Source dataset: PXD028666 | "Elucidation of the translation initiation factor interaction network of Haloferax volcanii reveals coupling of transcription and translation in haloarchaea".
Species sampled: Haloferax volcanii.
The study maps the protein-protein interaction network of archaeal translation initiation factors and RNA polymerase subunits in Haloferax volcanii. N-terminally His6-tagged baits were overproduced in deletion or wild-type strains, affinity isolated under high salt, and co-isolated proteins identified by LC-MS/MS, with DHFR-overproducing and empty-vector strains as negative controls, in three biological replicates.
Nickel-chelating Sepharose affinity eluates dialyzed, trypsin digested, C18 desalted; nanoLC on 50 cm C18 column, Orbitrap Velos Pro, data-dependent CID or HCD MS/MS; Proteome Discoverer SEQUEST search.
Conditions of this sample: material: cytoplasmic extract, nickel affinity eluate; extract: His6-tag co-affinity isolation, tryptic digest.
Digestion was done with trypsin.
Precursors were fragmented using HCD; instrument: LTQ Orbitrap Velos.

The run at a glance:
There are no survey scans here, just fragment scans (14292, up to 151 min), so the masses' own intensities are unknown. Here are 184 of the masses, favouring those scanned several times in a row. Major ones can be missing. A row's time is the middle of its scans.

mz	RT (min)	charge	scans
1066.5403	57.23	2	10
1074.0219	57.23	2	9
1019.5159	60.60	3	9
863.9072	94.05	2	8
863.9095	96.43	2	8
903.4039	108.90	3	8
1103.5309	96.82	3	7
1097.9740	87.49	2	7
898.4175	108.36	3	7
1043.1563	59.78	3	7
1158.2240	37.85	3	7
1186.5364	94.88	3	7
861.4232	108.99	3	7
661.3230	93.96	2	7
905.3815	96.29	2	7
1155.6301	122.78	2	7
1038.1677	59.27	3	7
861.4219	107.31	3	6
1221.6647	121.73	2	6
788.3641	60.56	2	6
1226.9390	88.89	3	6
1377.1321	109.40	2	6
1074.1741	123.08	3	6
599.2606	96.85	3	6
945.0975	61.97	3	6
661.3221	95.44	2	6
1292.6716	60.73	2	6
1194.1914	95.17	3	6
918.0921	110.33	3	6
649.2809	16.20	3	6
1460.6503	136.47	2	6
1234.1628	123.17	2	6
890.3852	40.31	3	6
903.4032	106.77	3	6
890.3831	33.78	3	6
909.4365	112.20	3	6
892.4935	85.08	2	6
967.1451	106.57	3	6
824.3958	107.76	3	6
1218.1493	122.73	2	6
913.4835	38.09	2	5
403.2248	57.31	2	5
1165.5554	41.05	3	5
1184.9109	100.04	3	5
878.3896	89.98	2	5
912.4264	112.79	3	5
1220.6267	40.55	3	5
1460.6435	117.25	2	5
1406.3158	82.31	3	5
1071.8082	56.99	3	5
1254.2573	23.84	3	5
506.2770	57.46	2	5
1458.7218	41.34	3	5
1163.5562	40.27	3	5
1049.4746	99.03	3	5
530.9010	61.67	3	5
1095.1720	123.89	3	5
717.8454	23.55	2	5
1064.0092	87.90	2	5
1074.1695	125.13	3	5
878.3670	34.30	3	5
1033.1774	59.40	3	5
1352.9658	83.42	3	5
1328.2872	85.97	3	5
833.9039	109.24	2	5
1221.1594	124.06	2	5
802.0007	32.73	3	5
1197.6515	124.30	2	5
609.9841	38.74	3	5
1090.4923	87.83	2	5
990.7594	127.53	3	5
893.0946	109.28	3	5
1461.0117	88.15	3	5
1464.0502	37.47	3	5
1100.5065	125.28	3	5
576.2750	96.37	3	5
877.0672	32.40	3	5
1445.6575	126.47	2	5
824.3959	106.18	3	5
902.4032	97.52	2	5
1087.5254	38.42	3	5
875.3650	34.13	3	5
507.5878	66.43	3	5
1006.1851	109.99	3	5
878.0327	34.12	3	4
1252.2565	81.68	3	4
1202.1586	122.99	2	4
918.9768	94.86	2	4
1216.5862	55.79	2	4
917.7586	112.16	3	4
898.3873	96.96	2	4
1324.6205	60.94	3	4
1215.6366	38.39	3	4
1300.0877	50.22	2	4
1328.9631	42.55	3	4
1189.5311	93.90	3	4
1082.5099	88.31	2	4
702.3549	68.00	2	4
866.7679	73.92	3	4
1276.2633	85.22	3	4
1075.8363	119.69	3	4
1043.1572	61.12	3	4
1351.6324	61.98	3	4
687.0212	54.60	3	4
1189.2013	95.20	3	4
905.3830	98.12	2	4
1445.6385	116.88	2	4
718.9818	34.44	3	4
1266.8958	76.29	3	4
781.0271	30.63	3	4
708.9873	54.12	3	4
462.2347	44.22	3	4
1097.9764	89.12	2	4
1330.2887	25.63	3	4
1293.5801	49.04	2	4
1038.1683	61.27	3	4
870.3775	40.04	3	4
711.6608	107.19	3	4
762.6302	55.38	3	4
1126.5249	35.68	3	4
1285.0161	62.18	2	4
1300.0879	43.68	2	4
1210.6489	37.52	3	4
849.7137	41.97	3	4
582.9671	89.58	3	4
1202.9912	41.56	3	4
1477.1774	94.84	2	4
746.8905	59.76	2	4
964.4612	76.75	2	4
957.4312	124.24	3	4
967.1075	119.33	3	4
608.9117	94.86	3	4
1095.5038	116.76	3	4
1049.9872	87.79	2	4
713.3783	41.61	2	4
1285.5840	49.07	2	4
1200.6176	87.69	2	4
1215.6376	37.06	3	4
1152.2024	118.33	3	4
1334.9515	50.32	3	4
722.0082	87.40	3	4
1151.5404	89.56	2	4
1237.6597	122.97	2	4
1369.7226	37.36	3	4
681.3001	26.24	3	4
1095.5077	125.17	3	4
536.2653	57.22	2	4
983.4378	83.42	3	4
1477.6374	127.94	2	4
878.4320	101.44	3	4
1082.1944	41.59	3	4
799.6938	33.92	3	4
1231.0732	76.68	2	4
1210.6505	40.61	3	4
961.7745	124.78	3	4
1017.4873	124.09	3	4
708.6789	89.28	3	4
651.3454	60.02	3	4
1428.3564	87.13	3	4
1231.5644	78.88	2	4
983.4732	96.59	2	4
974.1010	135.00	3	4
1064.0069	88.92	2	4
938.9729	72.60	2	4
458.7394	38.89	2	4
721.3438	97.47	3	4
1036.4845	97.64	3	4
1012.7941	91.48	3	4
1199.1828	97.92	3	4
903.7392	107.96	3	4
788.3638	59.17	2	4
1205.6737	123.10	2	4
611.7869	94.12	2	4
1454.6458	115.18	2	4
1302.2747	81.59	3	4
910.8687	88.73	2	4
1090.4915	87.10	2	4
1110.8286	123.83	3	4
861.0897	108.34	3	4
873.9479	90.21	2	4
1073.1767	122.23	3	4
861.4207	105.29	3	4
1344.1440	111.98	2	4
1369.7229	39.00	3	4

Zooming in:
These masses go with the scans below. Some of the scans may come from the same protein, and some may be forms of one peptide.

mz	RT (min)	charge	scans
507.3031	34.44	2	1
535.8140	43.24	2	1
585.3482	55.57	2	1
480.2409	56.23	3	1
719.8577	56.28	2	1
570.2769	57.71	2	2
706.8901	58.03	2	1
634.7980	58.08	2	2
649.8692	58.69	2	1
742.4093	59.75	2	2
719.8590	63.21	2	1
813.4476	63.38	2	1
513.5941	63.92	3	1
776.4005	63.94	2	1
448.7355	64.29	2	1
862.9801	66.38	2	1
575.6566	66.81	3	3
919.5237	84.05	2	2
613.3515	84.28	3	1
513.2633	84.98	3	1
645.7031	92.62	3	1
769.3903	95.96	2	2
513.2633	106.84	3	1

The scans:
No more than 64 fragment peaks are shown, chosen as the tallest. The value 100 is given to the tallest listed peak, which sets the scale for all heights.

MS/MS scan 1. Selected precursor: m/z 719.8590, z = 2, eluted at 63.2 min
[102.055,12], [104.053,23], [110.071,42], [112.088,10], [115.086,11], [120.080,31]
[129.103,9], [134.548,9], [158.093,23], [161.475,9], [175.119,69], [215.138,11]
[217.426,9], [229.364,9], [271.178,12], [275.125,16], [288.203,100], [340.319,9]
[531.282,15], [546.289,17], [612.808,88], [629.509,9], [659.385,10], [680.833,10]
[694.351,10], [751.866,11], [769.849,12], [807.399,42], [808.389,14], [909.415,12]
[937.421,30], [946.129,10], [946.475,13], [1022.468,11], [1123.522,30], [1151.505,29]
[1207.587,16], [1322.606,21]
Putative peptide: VDGGFRFENEIR, probability 99%
Fragment matches: Imm-E (102.055), Imm-R-NH3 (112.088), Imm-F (120.080), y1-NH3 (158.093), y1 (175.119), y2-NH3 (271.178), y2 (288.203), y4 (531.282), y10^2 (612.808), y6 (807.399), y7-NH3 (946.475), b9 (1022.468), b10 (1151.505), y10-NH3 (1207.587), y11-NH3 (1322.606)

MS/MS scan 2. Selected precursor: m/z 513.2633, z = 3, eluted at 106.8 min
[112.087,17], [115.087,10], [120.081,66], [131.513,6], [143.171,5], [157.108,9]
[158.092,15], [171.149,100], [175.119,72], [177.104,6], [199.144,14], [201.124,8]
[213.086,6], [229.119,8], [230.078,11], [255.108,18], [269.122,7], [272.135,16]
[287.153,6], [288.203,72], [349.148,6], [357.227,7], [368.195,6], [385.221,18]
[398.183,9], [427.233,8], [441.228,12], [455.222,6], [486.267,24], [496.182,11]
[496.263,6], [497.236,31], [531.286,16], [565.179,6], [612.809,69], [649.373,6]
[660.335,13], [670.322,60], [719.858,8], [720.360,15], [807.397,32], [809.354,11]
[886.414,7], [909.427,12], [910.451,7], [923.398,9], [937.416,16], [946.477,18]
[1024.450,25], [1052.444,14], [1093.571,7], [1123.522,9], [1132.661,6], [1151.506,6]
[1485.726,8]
Compared with scan 1, this peptide measures about 99.06 Da heavier. Shared peaks include that scan's y1, y2, y4, y6 and y10^2.
Putative peptide: VVDGGFRFENEIR, probability 99%
Fragment matches: Imm-R-NH3 (112.087), Imm-F (120.081), y1-H2O (157.108), y1-NH3 (158.092), a2 (171.149), y1 (175.119), b2 (199.144), int DGG (230.078), y2 (288.203), y4 (531.286), y10^2 (612.809), y5 (660.335), y11^2 (670.322), y12^2 (719.858), y6 (807.397), y7-NH3 (946.477)

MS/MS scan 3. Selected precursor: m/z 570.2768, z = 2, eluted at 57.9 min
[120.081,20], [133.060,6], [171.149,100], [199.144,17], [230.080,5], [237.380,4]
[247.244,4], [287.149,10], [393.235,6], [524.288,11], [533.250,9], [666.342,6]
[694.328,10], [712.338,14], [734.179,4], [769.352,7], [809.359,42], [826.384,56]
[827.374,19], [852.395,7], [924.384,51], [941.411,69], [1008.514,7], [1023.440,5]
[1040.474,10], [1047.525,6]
Putative peptide: VVDGGFRFEN, probability 99%
Fragment matches: Imm-F (120.081), y1 (133.060), a2 (171.149), b2 (199.144), y5-H2O (694.328), y5 (712.338), y6 (769.352), y7-NH3 (809.359), y7 (826.384), y8-NH3 (924.384), y8 (941.411), y9-NH3 (1023.440), y9 (1040.474)

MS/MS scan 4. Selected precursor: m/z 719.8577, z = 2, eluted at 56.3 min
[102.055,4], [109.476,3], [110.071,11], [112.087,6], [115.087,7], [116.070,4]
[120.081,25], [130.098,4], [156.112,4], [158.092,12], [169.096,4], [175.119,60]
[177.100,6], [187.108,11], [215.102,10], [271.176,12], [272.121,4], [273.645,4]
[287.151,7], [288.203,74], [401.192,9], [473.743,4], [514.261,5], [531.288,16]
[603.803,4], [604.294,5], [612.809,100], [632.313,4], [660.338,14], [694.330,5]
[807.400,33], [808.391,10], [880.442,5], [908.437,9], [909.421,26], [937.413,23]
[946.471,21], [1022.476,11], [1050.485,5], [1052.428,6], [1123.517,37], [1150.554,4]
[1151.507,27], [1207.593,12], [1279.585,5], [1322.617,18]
Same precursor as scan 1, but 7 min earlier. Shared peaks include that scan's b9, b10, y1, y2, y4, y6 and y10^2.
Putative peptide: VDGGFRFENEIR, probability 99%
Fragment matches: Imm-E (102.055), Imm-R-NH3 (112.087), Imm-F (120.081), y1-NH3 (158.092), y1 (175.119), a2 (187.108), b2 (215.102), y2-NH3 (271.176), b3 (272.121), y2 (288.203), y7-NH3^2 (473.743), y4-NH3 (514.261), y4 (531.288), y10-H2O^2 (603.803), y10-NH3^2 (604.294), y10^2 (612.809), b6 (632.313), y5 (660.338), y6 (807.400), b8 (908.437), y7-NH3 (946.471), b9 (1022.476), a10 (1123.517), y9-NH3 (1150.554), b10 (1151.507), y10-NH3 (1207.593), y11-NH3 (1322.617)

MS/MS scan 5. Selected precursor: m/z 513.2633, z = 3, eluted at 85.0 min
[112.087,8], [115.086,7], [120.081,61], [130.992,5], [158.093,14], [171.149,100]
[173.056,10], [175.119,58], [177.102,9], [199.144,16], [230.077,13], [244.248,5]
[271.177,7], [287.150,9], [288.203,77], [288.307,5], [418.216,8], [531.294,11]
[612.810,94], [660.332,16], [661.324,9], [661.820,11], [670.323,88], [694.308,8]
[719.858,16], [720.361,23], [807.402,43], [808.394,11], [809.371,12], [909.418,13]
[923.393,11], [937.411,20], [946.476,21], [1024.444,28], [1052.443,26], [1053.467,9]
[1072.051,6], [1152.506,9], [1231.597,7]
Same precursor as scan 2, but 22 min earlier. Shared peaks include scan 2's y1, y2, y4, y5, y6, y10^2, y11^2 and y12^2.
Putative peptide: VVDGGFRFENEIR, probability 99%
Fragment matches: Imm-R-NH3 (112.087), Imm-F (120.081), y1-NH3 (158.093), a2 (171.149), int DG (173.056), y1 (175.119), b2 (199.144), int DGG (230.077), y2-NH3 (271.177), y2 (288.203), y4 (531.294), y10^2 (612.810), y5 (660.332), y11-H2O^2 (661.324), y11-H2O^2 iso1 (661.820), y11^2 (670.323), y12^2 (719.858), y12^2 iso1 (720.361), y6 (807.402), y7-NH3 (946.476)

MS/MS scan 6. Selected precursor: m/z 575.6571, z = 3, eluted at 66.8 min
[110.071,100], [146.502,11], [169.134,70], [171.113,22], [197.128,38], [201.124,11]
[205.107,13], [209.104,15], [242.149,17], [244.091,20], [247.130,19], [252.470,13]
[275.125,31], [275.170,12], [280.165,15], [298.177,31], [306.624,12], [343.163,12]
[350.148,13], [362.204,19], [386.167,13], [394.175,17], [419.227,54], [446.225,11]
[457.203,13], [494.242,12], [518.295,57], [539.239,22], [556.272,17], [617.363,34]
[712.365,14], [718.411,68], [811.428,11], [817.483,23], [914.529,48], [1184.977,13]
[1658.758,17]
Putative peptide: VAAANEVGVPVTVVGSGAK, probability 99%
Fragment matches: int VP-CO (169.134), b2 (171.113), int VP (197.128), y2-NH3 (201.124), b3 (242.149), int NE (244.091), y3 (275.170), int PVT-H2O (280.165), int PVT (298.177), int NEV (343.163), y4 (362.204), int AANE (386.167), y5 (419.227), y6 (518.295), b6-NH3 (539.239), b6 (556.272), y7 (617.363), b8 (712.365), y8 (718.411), b9 (811.428), y9 (817.483), y10 (914.529)

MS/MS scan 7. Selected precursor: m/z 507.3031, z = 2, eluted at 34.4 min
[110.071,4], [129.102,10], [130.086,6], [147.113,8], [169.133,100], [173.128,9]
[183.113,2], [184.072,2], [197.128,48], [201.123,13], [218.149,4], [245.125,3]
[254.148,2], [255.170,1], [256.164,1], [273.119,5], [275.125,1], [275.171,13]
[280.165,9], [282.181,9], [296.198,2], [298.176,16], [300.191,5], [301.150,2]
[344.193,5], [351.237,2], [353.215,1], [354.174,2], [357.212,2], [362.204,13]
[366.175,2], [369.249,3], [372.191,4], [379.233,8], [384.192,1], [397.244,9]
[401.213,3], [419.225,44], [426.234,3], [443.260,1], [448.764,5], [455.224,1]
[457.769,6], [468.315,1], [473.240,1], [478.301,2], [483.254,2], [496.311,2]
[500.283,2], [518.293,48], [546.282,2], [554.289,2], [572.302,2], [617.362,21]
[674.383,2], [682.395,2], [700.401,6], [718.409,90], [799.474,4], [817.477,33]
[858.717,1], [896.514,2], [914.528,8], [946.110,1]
Against scan 6, this peptide measures about 711.36 Da lighter. Recurring here: that scan's y3, y4, y5, y6, y7, y8, y9 and y10.
Putative peptide: VPVTVVGSGAK, probability 99%
Fragment matches: y1-H2O (129.102), y1-NH3 (130.086), y1 (147.113), a2 (169.133), b2 (197.128), y2-NH3 (201.123), y2 (218.149), int VVG (256.164), int GSGA (273.119), y3 (275.171), int PVT-H2O (280.165), int VTV-H2O (282.181), b3 (296.198), int PVT (298.176), int VTV (300.191), int VGSG (301.150), y4-H2O (344.193), int TVVG (357.212), y4 (362.204), a4 (369.249), b4-H2O (379.233), b4 (397.244), y5-H2O (401.213), y5 (419.225), y10-H2O^2 (448.764), y10^2 (457.769), a5 (468.315), b5-H2O (478.301), b5 (496.311), y6-H2O (500.283), y6 (518.293), y7 (617.362), y8-H2O (700.401), y8 (718.409), y9-H2O (799.474), y9 (817.477), y10-H2O (896.514), y10 (914.528)

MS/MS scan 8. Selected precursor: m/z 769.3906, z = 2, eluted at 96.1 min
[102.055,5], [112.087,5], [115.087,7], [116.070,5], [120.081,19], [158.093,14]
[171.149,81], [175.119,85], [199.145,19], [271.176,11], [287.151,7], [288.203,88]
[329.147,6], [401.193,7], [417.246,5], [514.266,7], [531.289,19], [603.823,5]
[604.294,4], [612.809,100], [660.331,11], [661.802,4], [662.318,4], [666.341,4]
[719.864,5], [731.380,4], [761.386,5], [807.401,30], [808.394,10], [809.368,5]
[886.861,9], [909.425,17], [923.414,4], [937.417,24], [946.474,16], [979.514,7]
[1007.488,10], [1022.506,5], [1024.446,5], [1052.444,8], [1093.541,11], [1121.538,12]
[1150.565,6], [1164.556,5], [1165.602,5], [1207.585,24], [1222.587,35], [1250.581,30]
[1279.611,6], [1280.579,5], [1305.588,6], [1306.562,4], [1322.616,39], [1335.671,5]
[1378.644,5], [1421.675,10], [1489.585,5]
Same neutral mass as scan 2, at another charge, but 11 min earlier. The peaks in common include scan 2's b2, y1, y2, y4, y5, y6, y10^2 and y12^2.
Putative peptide: VVDGGFRFENEIR, probability 99%
Fragment matches: Imm-E (102.055), Imm-R-NH3 (112.087), Imm-F (120.081), y1-NH3 (158.093), a2 (171.149), y1 (175.119), b2 (199.145), y2-NH3 (271.176), y2 (288.203), int VDGG (329.147), y3 (417.246), y4-NH3 (514.266), y4 (531.289), y10-NH3^2 (604.294), y10^2 (612.809), y5 (660.331), y12^2 (719.864), b7 (731.380), y6 (807.401), y7-NH3 (946.474), b9 (1007.488), y8-NH3 (1093.541), b10 (1121.538), y9-NH3 (1150.565), y10-NH3 (1207.585), a11 (1222.587), b11 (1250.581), y11-NH3 (1322.616), y12-NH3 (1421.675)

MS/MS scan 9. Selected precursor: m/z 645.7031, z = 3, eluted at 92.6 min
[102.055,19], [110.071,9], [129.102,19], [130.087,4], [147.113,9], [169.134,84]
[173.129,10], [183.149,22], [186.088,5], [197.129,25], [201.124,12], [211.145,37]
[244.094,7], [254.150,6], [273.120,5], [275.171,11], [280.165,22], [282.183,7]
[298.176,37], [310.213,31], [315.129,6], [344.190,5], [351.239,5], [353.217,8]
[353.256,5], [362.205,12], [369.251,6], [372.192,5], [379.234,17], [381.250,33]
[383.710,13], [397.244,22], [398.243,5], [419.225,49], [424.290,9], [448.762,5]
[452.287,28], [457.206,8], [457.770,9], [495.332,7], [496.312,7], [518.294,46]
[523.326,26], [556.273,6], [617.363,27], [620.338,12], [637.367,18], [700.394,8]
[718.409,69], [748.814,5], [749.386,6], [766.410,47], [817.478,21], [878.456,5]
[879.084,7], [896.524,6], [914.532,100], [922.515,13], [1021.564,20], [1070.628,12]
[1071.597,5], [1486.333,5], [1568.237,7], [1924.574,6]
Against scan 6, the neutral mass is about 210.14 Da heavier. Shared peaks include scan 6's y3, y4, y5, y6, y7, y8, y9 and y10. Moved by the same mass: that scan's b2 to 381.250 (b4 here), b3 to 452.287 (b5 here), b6 to 766.410 (b8 here), b9 to 1021.564 (b11 here).
Putative peptide: PLVAAANEVGVPVTVVGSGAK, probability 99%
Fragment matches: Imm-E (102.055), y1-H2O (129.102), y1-NH3 (130.087), y1 (147.113), int VP-CO (169.134), a2 (183.149), int AN (186.088), int VP (197.129), y2-NH3 (201.124), b2 (211.145), int NE (244.094), int GVP (254.150), int GSGA (273.120), y3 (275.171), int PVT-H2O (280.165), int PVT (298.176), b3 (310.213), int ANE (315.129), y4-H2O (344.190), int VGVP (353.217), a4 (353.256), y4 (362.205), b4 (381.250), int VPVT (397.244), y5 (419.225), a5 (424.290), y10-H2O^2 (448.762), b5 (452.287), y10^2 (457.770), a6 (495.332), int PVTVV (496.312), y6 (518.294), b6 (523.326), y7 (617.363), b7-NH3 (620.338), b7 (637.367), y8-H2O (700.394), y8 (718.409), b8-NH3 (749.386), b8 (766.410), y9 (817.478), y10-H2O (896.524), y10 (914.532), b11 (1021.564), y12 (1070.628)

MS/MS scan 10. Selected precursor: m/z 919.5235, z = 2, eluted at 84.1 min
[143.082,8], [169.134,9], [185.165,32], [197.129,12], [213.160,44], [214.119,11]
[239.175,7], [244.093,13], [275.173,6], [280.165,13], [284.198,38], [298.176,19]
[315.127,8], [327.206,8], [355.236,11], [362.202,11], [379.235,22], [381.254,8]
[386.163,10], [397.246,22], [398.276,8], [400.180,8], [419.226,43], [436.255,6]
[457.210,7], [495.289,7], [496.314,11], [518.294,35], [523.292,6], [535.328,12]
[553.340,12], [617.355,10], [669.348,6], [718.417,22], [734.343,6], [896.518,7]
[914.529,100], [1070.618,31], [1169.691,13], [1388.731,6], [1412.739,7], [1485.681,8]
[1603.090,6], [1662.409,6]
Against scan 9, the neutral mass is about 97.06 Da lighter. Recurring here: scan 9's y3, y4, y5, y6, y7, y8, y10 and y12. Moved by the same mass: scan 9's b3 to 213.160 (b2 here), b4 to 284.198 (b3 here), b5 to 355.236 (b4 here), b8 to 669.348 (b7 here).
Putative peptide: LVAAANEVGVPVTVVGSGAK, probability 99%
Fragment matches: int AA (143.082), int VP-CO (169.134), a2 (185.165), int VP (197.129), b2 (213.160), int AAA (214.119), int NE (244.093), y3 (275.173), int PVT-H2O (280.165), b3 (284.198), int PVT (298.176), b4 (355.236), y4 (362.202), int VPVT (397.246), y5 (419.226), int PVTVV (496.314), y6 (518.294), b6-NH3 (523.292), y7 (617.355), b7 (669.348), y8 (718.417), y10-H2O (896.518), y10 (914.529), y12 (1070.618), y13 (1169.691)

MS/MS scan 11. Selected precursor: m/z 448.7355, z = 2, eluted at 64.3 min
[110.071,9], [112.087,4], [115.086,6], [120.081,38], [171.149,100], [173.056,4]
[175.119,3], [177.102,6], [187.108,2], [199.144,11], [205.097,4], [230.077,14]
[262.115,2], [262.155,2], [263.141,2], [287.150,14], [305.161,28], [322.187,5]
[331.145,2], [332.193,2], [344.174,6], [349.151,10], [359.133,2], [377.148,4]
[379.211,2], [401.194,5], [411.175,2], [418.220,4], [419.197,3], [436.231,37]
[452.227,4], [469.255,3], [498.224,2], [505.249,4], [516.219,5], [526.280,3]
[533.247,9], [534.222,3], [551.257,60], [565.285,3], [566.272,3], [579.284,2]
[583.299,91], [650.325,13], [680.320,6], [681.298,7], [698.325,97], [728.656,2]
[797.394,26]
Against scan 3, this peptide measures about 243.08 Da lighter. Shared peaks include scan 3's b2. Shifted by that mass: that scan's y5 to 469.255 (y3 here), y6 to 526.280 (y4 here), y7 to 583.299 (y5 here), y8 to 698.325 (y6 here), y9 to 797.394 (y7 here).
Putative peptide: VVDGGFRF, probability 99%
Fragment matches: Imm-R-NH3 (112.087), Imm-F (120.081), a2 (171.149), int DG (173.056), int GF-CO (177.102), b2 (199.144), int GF (205.097), int DGG (230.077), y2-NH3 (305.161), y2 (322.187), int DGGF (377.148), int GGFR (418.220), y3-NH3 (452.227), y3 (469.255), y4 (526.280), y5-NH3 (566.272), y5 (583.299), y6-H2O (680.320), y6-NH3 (681.298), y6 (698.325), y7 (797.394)

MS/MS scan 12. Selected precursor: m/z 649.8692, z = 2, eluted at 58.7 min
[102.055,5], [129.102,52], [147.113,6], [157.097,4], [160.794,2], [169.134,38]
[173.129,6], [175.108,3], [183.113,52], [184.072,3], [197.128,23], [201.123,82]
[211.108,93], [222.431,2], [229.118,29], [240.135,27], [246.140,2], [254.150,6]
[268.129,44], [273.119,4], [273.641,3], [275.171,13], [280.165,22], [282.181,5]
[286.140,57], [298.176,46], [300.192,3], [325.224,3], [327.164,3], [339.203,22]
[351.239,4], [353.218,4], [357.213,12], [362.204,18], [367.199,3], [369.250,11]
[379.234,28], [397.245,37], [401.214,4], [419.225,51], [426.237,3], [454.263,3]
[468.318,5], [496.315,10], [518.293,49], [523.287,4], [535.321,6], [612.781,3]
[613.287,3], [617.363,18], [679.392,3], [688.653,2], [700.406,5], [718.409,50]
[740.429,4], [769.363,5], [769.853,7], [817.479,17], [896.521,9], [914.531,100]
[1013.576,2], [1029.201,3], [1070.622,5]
Relative to scan 7, the neutral mass is about 285.13 Da heavier. The peaks in common include scan 7's y3, y4, y5, y6, y7, y8, y9 and y10.
Putative peptide: EVGVPVTVVGSGAK, probability 99%
Fragment matches: a1 (102.055), y1-H2O (129.102), y1 (147.113), int VG (157.097), int VP-CO (169.134), int VP (197.128), a2 (201.123), b2-H2O (211.108), b2 (229.118), int GVP (254.150), b3-H2O (268.129), int GSGA (273.119), y3 (275.171), int PVT-H2O (280.165), int VTV-H2O (282.181), b3 (286.140), int PVT (298.176), int VTV (300.192), int VGVP (353.218), int TVVG (357.213), y4 (362.204), b4-H2O (367.199), int VPVT (397.245), y5-H2O (401.214), y5 (419.225), int PVTVV (496.315), y6 (518.293), y7 (617.363), y8-H2O (700.406), y8 (718.409), y9 (817.479), y10-H2O (896.521), y10 (914.531), y12 (1070.622)

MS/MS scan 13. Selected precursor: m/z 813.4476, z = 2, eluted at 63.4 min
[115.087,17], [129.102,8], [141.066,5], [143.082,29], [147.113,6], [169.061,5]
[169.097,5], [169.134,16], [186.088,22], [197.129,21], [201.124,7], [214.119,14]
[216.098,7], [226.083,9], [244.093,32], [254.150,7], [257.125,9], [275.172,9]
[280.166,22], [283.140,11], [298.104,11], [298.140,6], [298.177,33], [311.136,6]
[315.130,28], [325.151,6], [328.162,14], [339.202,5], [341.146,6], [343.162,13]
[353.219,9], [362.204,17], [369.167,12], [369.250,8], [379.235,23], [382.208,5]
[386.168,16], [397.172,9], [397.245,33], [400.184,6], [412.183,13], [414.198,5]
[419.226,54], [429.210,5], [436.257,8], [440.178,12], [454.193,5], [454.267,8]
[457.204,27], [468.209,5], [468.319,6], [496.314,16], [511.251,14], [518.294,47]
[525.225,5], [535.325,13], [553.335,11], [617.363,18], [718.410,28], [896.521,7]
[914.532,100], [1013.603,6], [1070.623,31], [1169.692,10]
Relative to scan 6, this peptide measures about 99.07 Da lighter. Shared peaks include scan 6's y3, y4, y5, y6, y7, y8 and y10. Moved by the same mass: that scan's b3 to 143.082 (b2 here), b6 to 457.204 (b5 here).
Putative peptide: AAANEVGVPVTVVGSGAK, probability 99%
Fragment matches: a2 (115.087), y1-H2O (129.102), b2 (143.082), y1 (147.113), int VP-CO (169.134), int AN (186.088), int VP (197.129), y2-NH3 (201.124), b3 (214.119), int SGA (216.098), int NE-H2O (226.083), int NE (244.093), int GVP (254.150), int AAN (257.125), y3 (275.172), int PVT-H2O (280.166), int PVT (298.177), b4-NH3 (311.136), int ANE (315.130), int NEV-H2O (325.151), b4 (328.162), int NEV (343.162), int VGVP (353.219), y4 (362.204), int AANE (386.168), int VPVT (397.245), int NEVG (400.184), int ANEV (414.198), y5 (419.226), a5 (429.210), b5-NH3 (440.178), b5 (457.204), int PVTVV (496.314), y6 (518.294), int PVTVVG (553.335), y7 (617.363), y8 (718.410), y10-H2O (896.521), y10 (914.532), y11 (1013.603), y12 (1070.623), y13 (1169.692)

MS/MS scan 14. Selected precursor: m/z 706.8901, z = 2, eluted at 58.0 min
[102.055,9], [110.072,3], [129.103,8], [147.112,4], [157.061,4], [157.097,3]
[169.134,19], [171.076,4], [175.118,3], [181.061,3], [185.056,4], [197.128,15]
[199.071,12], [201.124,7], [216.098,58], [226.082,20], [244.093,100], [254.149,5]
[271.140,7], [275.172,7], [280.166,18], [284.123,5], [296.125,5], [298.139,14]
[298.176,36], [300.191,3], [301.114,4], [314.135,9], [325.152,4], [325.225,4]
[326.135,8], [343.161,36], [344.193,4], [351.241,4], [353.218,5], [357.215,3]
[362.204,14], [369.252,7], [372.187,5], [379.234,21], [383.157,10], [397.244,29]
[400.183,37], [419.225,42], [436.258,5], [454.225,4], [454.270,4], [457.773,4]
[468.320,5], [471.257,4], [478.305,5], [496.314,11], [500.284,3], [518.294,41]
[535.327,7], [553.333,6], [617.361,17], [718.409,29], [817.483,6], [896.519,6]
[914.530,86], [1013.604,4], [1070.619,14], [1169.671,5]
Compared with scan 12, this peptide measures about 114.04 Da heavier. Shared peaks include scan 12's y4, y5, y6, y7, y8, y9, y10 and y12. Moved by the same mass: that scan's b2 to 343.161 (b3 here), b3 to 400.183 (b4 here).
Putative peptide: NEVGVPVTVVGSGAK, probability 99%
Fragment matches: Imm-E (102.055), y1-H2O (129.103), y1 (147.112), int VG (157.097), int VP-CO (169.134), int VP (197.128), y2-NH3 (201.124), a2 (216.098), b2-H2O (226.082), b2 (244.093), int GVP (254.149), y3 (275.172), int PVT-H2O (280.166), int PVT (298.176), int VTV (300.191), b3-H2O (325.152), b3-NH3 (326.135), b3 (343.161), y4-H2O (344.193), int VGVP (353.218), int TVVG (357.215), y4 (362.204), a4 (372.187), b4-NH3 (383.157), int VPVT (397.244), b4 (400.183), y5 (419.225), y10^2 (457.773), int PVTVV (496.314), y6-H2O (500.284), y6 (518.294), int PVTVVG (553.333), y7 (617.361), y8 (718.409), y9 (817.483), y10-H2O (896.519), y10 (914.530), y11 (1013.604), y12 (1070.619)

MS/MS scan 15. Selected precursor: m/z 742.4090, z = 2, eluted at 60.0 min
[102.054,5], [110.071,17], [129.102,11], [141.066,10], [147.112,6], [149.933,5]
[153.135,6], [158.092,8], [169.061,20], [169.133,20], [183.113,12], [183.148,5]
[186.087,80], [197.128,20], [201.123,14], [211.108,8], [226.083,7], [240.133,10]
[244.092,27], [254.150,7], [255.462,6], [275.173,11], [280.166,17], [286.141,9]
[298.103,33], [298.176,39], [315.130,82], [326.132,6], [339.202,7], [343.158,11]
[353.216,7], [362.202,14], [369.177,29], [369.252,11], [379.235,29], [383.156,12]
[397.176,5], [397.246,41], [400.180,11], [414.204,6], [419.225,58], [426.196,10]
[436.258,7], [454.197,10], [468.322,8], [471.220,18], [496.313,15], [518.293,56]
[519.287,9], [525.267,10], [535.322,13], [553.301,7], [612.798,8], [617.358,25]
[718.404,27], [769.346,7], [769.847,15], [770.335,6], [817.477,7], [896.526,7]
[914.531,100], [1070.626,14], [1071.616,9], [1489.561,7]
Relative to scan 14, this peptide measures about 71.04 Da heavier. Shared peaks include scan 14's y4, y5, y6, y7, y8, y9, y10 and y12. Moved by the same mass: scan 14's b2 to 315.130 (b3 here), b3 to 414.204 (b4 here), b4 to 471.220 (b5 here).
Putative peptide: ANEVGVPVTVVGSGAK, probability 99%
Fragment matches: Imm-E (102.054), y1-H2O (129.102), y1 (147.112), a2 (158.092), b2-NH3 (169.061), int VP-CO (169.133), b2 (186.087), int VP (197.128), y2-NH3 (201.123), int NE-H2O (226.083), int NE (244.092), int GVP (254.150), y3 (275.173), int PVT-H2O (280.166), int EVG (286.141), b3-NH3 (298.103), int PVT (298.176), b3 (315.130), int VGVP (353.216), y4 (362.202), b4-NH3 (397.176), int VPVT (397.246), int NEVG (400.180), b4 (414.204), y5 (419.225), b5-NH3 (454.197), b5 (471.220), int PVTVV (496.313), y6 (518.293), y7 (617.358), y8 (718.404), y9 (817.477), y10-H2O (896.526), y10 (914.531), y12 (1070.626)

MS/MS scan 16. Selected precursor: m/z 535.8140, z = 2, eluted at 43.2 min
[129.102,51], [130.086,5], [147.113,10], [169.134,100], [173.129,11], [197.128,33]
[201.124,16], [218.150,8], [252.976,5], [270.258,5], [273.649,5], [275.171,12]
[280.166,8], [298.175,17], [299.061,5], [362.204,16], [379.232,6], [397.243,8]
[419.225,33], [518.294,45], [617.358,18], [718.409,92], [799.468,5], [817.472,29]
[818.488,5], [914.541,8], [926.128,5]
Compared with scan 7, the neutral mass is about 57.02 Da heavier. Shared peaks include that scan's y2, y3, y4, y5, y6, y7, y8 and y9.
Putative peptide: GVPVTVVGSGAK, probability 99%
Fragment matches: a2 (129.102), y1-NH3 (130.086), y1 (147.113), int VP-CO (169.134), int VP (197.128), y2-NH3 (201.124), y2 (218.150), y3 (275.171), int PVT-H2O (280.166), int PVT (298.175), y4 (362.204), int VPVT (397.243), y5 (419.225), y6 (518.294), y7 (617.358), y8 (718.409), y9-H2O (799.468), y9 (817.472)

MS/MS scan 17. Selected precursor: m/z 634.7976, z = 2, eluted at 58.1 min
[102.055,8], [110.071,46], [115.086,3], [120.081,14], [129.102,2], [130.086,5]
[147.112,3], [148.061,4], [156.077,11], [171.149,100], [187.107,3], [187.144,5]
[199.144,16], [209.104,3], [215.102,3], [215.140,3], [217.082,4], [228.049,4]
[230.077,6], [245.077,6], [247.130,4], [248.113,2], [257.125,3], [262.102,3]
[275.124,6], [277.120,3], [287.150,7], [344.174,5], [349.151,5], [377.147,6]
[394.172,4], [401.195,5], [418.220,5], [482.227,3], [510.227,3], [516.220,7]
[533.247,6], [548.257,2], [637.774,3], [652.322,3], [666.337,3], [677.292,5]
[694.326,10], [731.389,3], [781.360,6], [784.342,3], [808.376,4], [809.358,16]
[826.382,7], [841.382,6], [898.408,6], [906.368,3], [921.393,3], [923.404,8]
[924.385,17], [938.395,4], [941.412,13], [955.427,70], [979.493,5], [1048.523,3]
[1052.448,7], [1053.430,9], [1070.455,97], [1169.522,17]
Compared with scan 3, this peptide measures about 129.04 Da heavier. The peaks in common include scan 3's b2. Shifted by that mass: scan 3's y1 to 262.102 (y2 here), y5 to 841.382 (y6 here), y6 to 898.408 (y7 here), y7 to 955.427 (y8 here), y8 to 1070.455 (y9 here).
Putative peptide: VVDGGFRFENE, probability 99%
Fragment matches: Imm-E (102.055), Imm-F (120.081), y1 (148.061), a2 (171.149), int VD-CO (187.107), b2 (199.144), int VD (215.102), int DGG (230.077), y2-NH3 (245.077), y2 (262.102), int FE (277.120), int DGGF (377.147), int GGFR (418.220), y5-NH3 (677.292), b7 (731.389), y6 (841.382), y7 (898.408), y8-NH3 (938.395), y8 (955.427), y9-H2O (1052.448), y9-NH3 (1053.430), y9 (1070.455), y10 (1169.522)

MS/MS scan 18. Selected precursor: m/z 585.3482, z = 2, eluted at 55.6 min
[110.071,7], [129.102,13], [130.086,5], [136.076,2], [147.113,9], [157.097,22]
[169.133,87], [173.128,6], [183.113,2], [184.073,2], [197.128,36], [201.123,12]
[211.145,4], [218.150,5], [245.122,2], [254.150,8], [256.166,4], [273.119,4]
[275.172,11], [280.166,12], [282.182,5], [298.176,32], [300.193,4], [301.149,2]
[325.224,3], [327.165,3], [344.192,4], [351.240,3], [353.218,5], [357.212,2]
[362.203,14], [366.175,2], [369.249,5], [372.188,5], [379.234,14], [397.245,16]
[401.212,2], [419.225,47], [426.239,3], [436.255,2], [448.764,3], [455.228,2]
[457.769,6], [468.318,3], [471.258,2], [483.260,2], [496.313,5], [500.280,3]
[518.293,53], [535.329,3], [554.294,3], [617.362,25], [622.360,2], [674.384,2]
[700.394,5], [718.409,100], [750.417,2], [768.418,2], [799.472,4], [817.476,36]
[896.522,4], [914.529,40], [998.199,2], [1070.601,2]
Compared with scan 16, this peptide measures about 99.07 Da heavier. Shared peaks include scan 16's y2, y3, y4, y5, y6, y7, y8 and y9.
Putative peptide: VGVPVTVVGSGAK, probability 99%
Fragment matches: a2 (129.102), y1-NH3 (130.086), y1 (147.113), b2 (157.097), int VP-CO (169.133), int VP (197.128), y2-NH3 (201.123), y2 (218.150), int GVP (254.150), b3 (256.166), int GSGA (273.119), y3 (275.172), int PVT-H2O (280.166), int VTV-H2O (282.182), int PVT (298.176), int VTV (300.193), int VGSG (301.149), a4 (325.224), y4-H2O (344.192), b4 (353.218), int TVVG (357.212), y4 (362.203), int VPVT (397.245), y5-H2O (401.212), y5 (419.225), y10-H2O^2 (448.764), y10^2 (457.769), int PVTVV (496.313), y6-H2O (500.280), y6 (518.293), b6-H2O (535.329), y7 (617.362), y8-H2O (700.394), y8 (718.409), y9-H2O (799.472), y9 (817.476), y10-H2O (896.522), y10 (914.529)

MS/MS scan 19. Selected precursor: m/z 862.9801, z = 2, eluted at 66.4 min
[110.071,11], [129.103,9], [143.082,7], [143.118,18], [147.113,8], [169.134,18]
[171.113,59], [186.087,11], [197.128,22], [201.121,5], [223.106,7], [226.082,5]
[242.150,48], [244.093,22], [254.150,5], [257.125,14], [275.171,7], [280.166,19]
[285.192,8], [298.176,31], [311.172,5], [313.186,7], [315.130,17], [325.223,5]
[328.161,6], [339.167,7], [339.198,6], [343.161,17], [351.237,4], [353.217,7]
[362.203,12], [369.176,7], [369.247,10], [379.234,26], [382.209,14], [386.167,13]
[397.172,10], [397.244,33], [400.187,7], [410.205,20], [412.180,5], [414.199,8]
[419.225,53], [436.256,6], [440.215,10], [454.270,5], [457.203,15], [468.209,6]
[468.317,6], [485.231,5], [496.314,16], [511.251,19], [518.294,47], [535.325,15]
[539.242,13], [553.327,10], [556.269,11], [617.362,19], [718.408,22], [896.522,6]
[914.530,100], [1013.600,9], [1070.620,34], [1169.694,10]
Same neutral mass as scan 6, at another charge and at about the same time. Recurring here: scan 6's b6, y3, y4, y5, y6, y7, y8 and y10.
Putative peptide: VAAANEVGVPVTVVGSGAK, probability 99%
Fragment matches: y1-H2O (129.103), int AA (143.082), a2 (143.118), y1 (147.113), int VP-CO (169.134), b2 (171.113), int AN (186.087), int VP (197.128), y2-NH3 (201.121), int NE-H2O (226.082), b3 (242.150), int NE (244.093), int GVP (254.150), int AAN (257.125), y3 (275.171), int PVT-H2O (280.166), a4 (285.192), int PVT (298.176), b4 (313.186), int ANE (315.130), int AAAN (328.161), int NEV (343.161), int VGVP (353.217), y4 (362.203), int AANE (386.167), int VPVT (397.244), b5-NH3 (410.205), int ANEV (414.199), y5 (419.225), int PVTVV (496.314), y6 (518.294), b6-NH3 (539.242), b6 (556.269), y7 (617.362), y8 (718.408), y10-H2O (896.522), y10 (914.530), y11 (1013.600), y12 (1070.620), y13 (1169.694)

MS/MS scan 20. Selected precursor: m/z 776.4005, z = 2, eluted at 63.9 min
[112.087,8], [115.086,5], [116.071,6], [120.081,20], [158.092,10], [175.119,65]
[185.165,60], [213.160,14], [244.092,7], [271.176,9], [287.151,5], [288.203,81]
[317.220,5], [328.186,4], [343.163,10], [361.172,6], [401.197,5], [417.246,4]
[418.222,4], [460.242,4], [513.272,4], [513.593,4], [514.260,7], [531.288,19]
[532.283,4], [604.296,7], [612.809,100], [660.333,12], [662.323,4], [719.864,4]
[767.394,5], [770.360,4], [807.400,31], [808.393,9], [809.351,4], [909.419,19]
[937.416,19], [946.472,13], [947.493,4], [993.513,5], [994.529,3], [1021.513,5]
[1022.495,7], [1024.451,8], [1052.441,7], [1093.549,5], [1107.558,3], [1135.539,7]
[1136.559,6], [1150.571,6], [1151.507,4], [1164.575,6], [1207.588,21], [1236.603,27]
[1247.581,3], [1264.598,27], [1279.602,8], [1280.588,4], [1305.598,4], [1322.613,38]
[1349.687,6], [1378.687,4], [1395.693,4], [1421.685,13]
Putative peptide: unidentified

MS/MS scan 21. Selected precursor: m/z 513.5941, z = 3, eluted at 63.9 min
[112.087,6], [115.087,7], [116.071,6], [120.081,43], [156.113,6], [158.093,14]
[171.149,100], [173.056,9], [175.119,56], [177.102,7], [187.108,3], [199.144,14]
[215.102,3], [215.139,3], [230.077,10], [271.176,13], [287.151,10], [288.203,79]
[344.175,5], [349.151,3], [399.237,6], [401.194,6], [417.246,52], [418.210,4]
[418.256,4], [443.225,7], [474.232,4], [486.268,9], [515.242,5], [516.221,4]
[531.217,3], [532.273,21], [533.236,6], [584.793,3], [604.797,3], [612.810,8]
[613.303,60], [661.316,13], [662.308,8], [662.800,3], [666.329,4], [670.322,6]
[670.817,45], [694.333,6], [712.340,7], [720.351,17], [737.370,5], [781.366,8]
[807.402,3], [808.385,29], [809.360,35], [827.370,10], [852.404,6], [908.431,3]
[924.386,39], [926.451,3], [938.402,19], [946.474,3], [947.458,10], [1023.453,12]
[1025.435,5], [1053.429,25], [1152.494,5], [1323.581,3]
Against scan 2, the neutral mass is about 0.99 Da heavier. Recurring here: that scan's b2, y1 and y2. Shifted by that mass, divided by the ion's charge: that scan's y4 to 532.273, y5 to 661.316, y6 to 808.385, y10^2 to 613.303, y11^2 to 670.817.
Putative peptide: VVDGGFRFEN(+0.98)EIR, probability 90%
Fragment matches: Imm-R-NH3 (112.087), Imm-F (120.081), y1-NH3 (158.093), a2 (171.149), int DG (173.056), y1 (175.119), int VD-CO (187.108), b2 (199.144), int VD (215.102), int DGG (230.077), y2-NH3 (271.176), y2 (288.203), y3-H2O (399.237), y3 (417.246), y7-NH3^2 (474.232), y4-NH3 (515.242), y4 (532.273), y9^2 (584.793), y10^2 (613.303), y5 (661.316), y11-NH3^2 (662.308), y11^2 (670.817), y12^2 (720.351), y6 (808.385), y7-H2O (946.474), y7-NH3 (947.458)

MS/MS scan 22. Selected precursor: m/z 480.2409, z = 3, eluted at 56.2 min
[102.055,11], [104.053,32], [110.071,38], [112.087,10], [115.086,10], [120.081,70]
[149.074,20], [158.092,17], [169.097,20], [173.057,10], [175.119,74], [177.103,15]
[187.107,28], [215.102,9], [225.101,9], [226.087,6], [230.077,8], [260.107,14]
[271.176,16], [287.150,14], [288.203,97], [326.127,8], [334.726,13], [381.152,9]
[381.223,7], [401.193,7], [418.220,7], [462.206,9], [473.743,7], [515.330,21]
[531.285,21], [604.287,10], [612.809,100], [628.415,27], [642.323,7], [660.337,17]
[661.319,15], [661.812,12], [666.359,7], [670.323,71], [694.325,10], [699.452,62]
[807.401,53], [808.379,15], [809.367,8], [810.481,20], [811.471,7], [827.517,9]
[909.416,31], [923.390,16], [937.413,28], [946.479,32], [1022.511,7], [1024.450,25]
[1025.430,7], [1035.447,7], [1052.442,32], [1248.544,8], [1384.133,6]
The same neutral mass as scan 4, at another charge and at about the same time. Shared peaks include scan 4's b2, y1, y2, y4, y5, y6 and y10^2.
Putative peptide: VDGGFRFENEIR, probability 99%
Fragment matches: Imm-E (102.055), Imm-R-NH3 (112.087), Imm-F (120.081), y1-NH3 (158.092), int DG (173.057), y1 (175.119), a2 (187.107), b2 (215.102), int DGG (230.077), y2-NH3 (271.176), y2 (288.203), int GGFR (418.220), y7-NH3^2 (473.743), y4 (531.285), y10^2 (612.809), y5-H2O (642.323), y5 (660.337), y11-H2O^2 (661.319), y11-NH3^2 (661.812), y11^2 (670.323), y6 (807.401), y7-NH3 (946.479)

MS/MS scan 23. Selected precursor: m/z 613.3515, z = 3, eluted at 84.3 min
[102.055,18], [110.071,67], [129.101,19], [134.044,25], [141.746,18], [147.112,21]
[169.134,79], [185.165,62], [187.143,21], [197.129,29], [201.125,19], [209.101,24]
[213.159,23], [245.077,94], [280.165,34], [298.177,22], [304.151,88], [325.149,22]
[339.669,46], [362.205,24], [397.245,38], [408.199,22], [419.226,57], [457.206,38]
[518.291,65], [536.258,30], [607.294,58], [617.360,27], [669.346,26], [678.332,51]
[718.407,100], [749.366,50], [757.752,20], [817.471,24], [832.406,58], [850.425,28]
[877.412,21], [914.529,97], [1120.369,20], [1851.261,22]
Same neutral mass as scan 10, in a different charge state and at about the same time. Recurring here: scan 10's b2, b7, y4, y5, y6, y7, y8 and y10.
Putative peptide: LVAAANEVGVPVTVVGSGAK, probability 99%
Fragment matches: Imm-E (102.055), y1-H2O (129.101), y1 (147.112), a2 (185.165), y2-NH3 (201.125), b2 (213.159), int PVT-H2O (280.165), int PVT (298.177), y4 (362.205), int VPVT (397.245), y5 (419.226), y6 (518.291), y7 (617.360), b7 (669.346), y8 (718.407), y9 (817.471), y10 (914.529)

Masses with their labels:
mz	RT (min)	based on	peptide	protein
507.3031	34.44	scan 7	VPVTVVGSGAK	Translation initiation factor eIF-2B (A0A6C0UW22)
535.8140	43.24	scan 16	GVPVTVVGSGAK	Translation initiation factor eIF-2B (A0A6C0UW22)
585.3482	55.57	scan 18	VGVPVTVVGSGAK	Translation initiation factor eIF-2B (A0A6C0UW22)
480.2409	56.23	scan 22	VDGGFRFENEIR	Translation initiation factor eIF-2B (A0A6C0UW22)
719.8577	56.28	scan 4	VDGGFRFENEIR	Translation initiation factor eIF-2B (A0A6C0UW22)
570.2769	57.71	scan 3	VVDGGFRFEN	Translation initiation factor eIF-2B (A0A6C0UW22)
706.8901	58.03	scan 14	NEVGVPVTVVGSGAK	Translation initiation factor eIF-2B (A0A6C0UW22)
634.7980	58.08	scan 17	VVDGGFRFENE	Translation initiation factor eIF-2B (A0A6C0UW22)
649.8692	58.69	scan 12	EVGVPVTVVGSGAK	Translation initiation factor eIF-2B (A0A6C0UW22)
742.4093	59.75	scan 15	ANEVGVPVTVVGSGAK	Translation initiation factor eIF-2B (A0A6C0UW22)
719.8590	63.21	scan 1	VDGGFRFENEIR	Translation initiation factor eIF-2B (A0A6C0UW22)
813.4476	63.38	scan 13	AAANEVGVPVTVVGSGAK	Translation initiation factor eIF-2B (A0A6C0UW22)
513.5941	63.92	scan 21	VVDGGFRFEN(+0.98)EIR	Translation initiation factor eIF-2B (A0A6C0UW22)
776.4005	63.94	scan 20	unknown	-
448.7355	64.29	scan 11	VVDGGFRF	Translation initiation factor eIF-2B (A0A6C0UW22)
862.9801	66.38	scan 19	VAAANEVGVPVTVVGSGAK	Translation initiation factor eIF-2B (A0A6C0UW22)
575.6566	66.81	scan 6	VAAANEVGVPVTVVGSGAK	Translation initiation factor eIF-2B (A0A6C0UW22)
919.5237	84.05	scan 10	LVAAANEVGVPVTVVGSGAK	Translation initiation factor eIF-2B (A0A6C0UW22)
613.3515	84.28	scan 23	LVAAANEVGVPVTVVGSGAK	Translation initiation factor eIF-2B (A0A6C0UW22)
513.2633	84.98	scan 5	VVDGGFRFENEIR	Translation initiation factor eIF-2B (A0A6C0UW22)
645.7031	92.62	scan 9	PLVAAANEVGVPVTVVGSGAK	Translation initiation factor eIF-2B (A0A6C0UW22)
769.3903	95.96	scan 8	VVDGGFRFENEIR	Translation initiation factor eIF-2B (A0A6C0UW22)
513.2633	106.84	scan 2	VVDGGFRFENEIR	Translation initiation factor eIF-2B (A0A6C0UW22)

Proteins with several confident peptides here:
- Scans 1, 2, 3, 4, 5, 6, 7, 8, 9, 10, 11, 12, 13, 14, 15, 16, 17, 18, 19, 21, 22 and 23: 15 peptides of Translation initiation factor eIF-2B (FQA18_04565, A0A6C0UW22). These scans cover residues 209-242 of its 282 residues.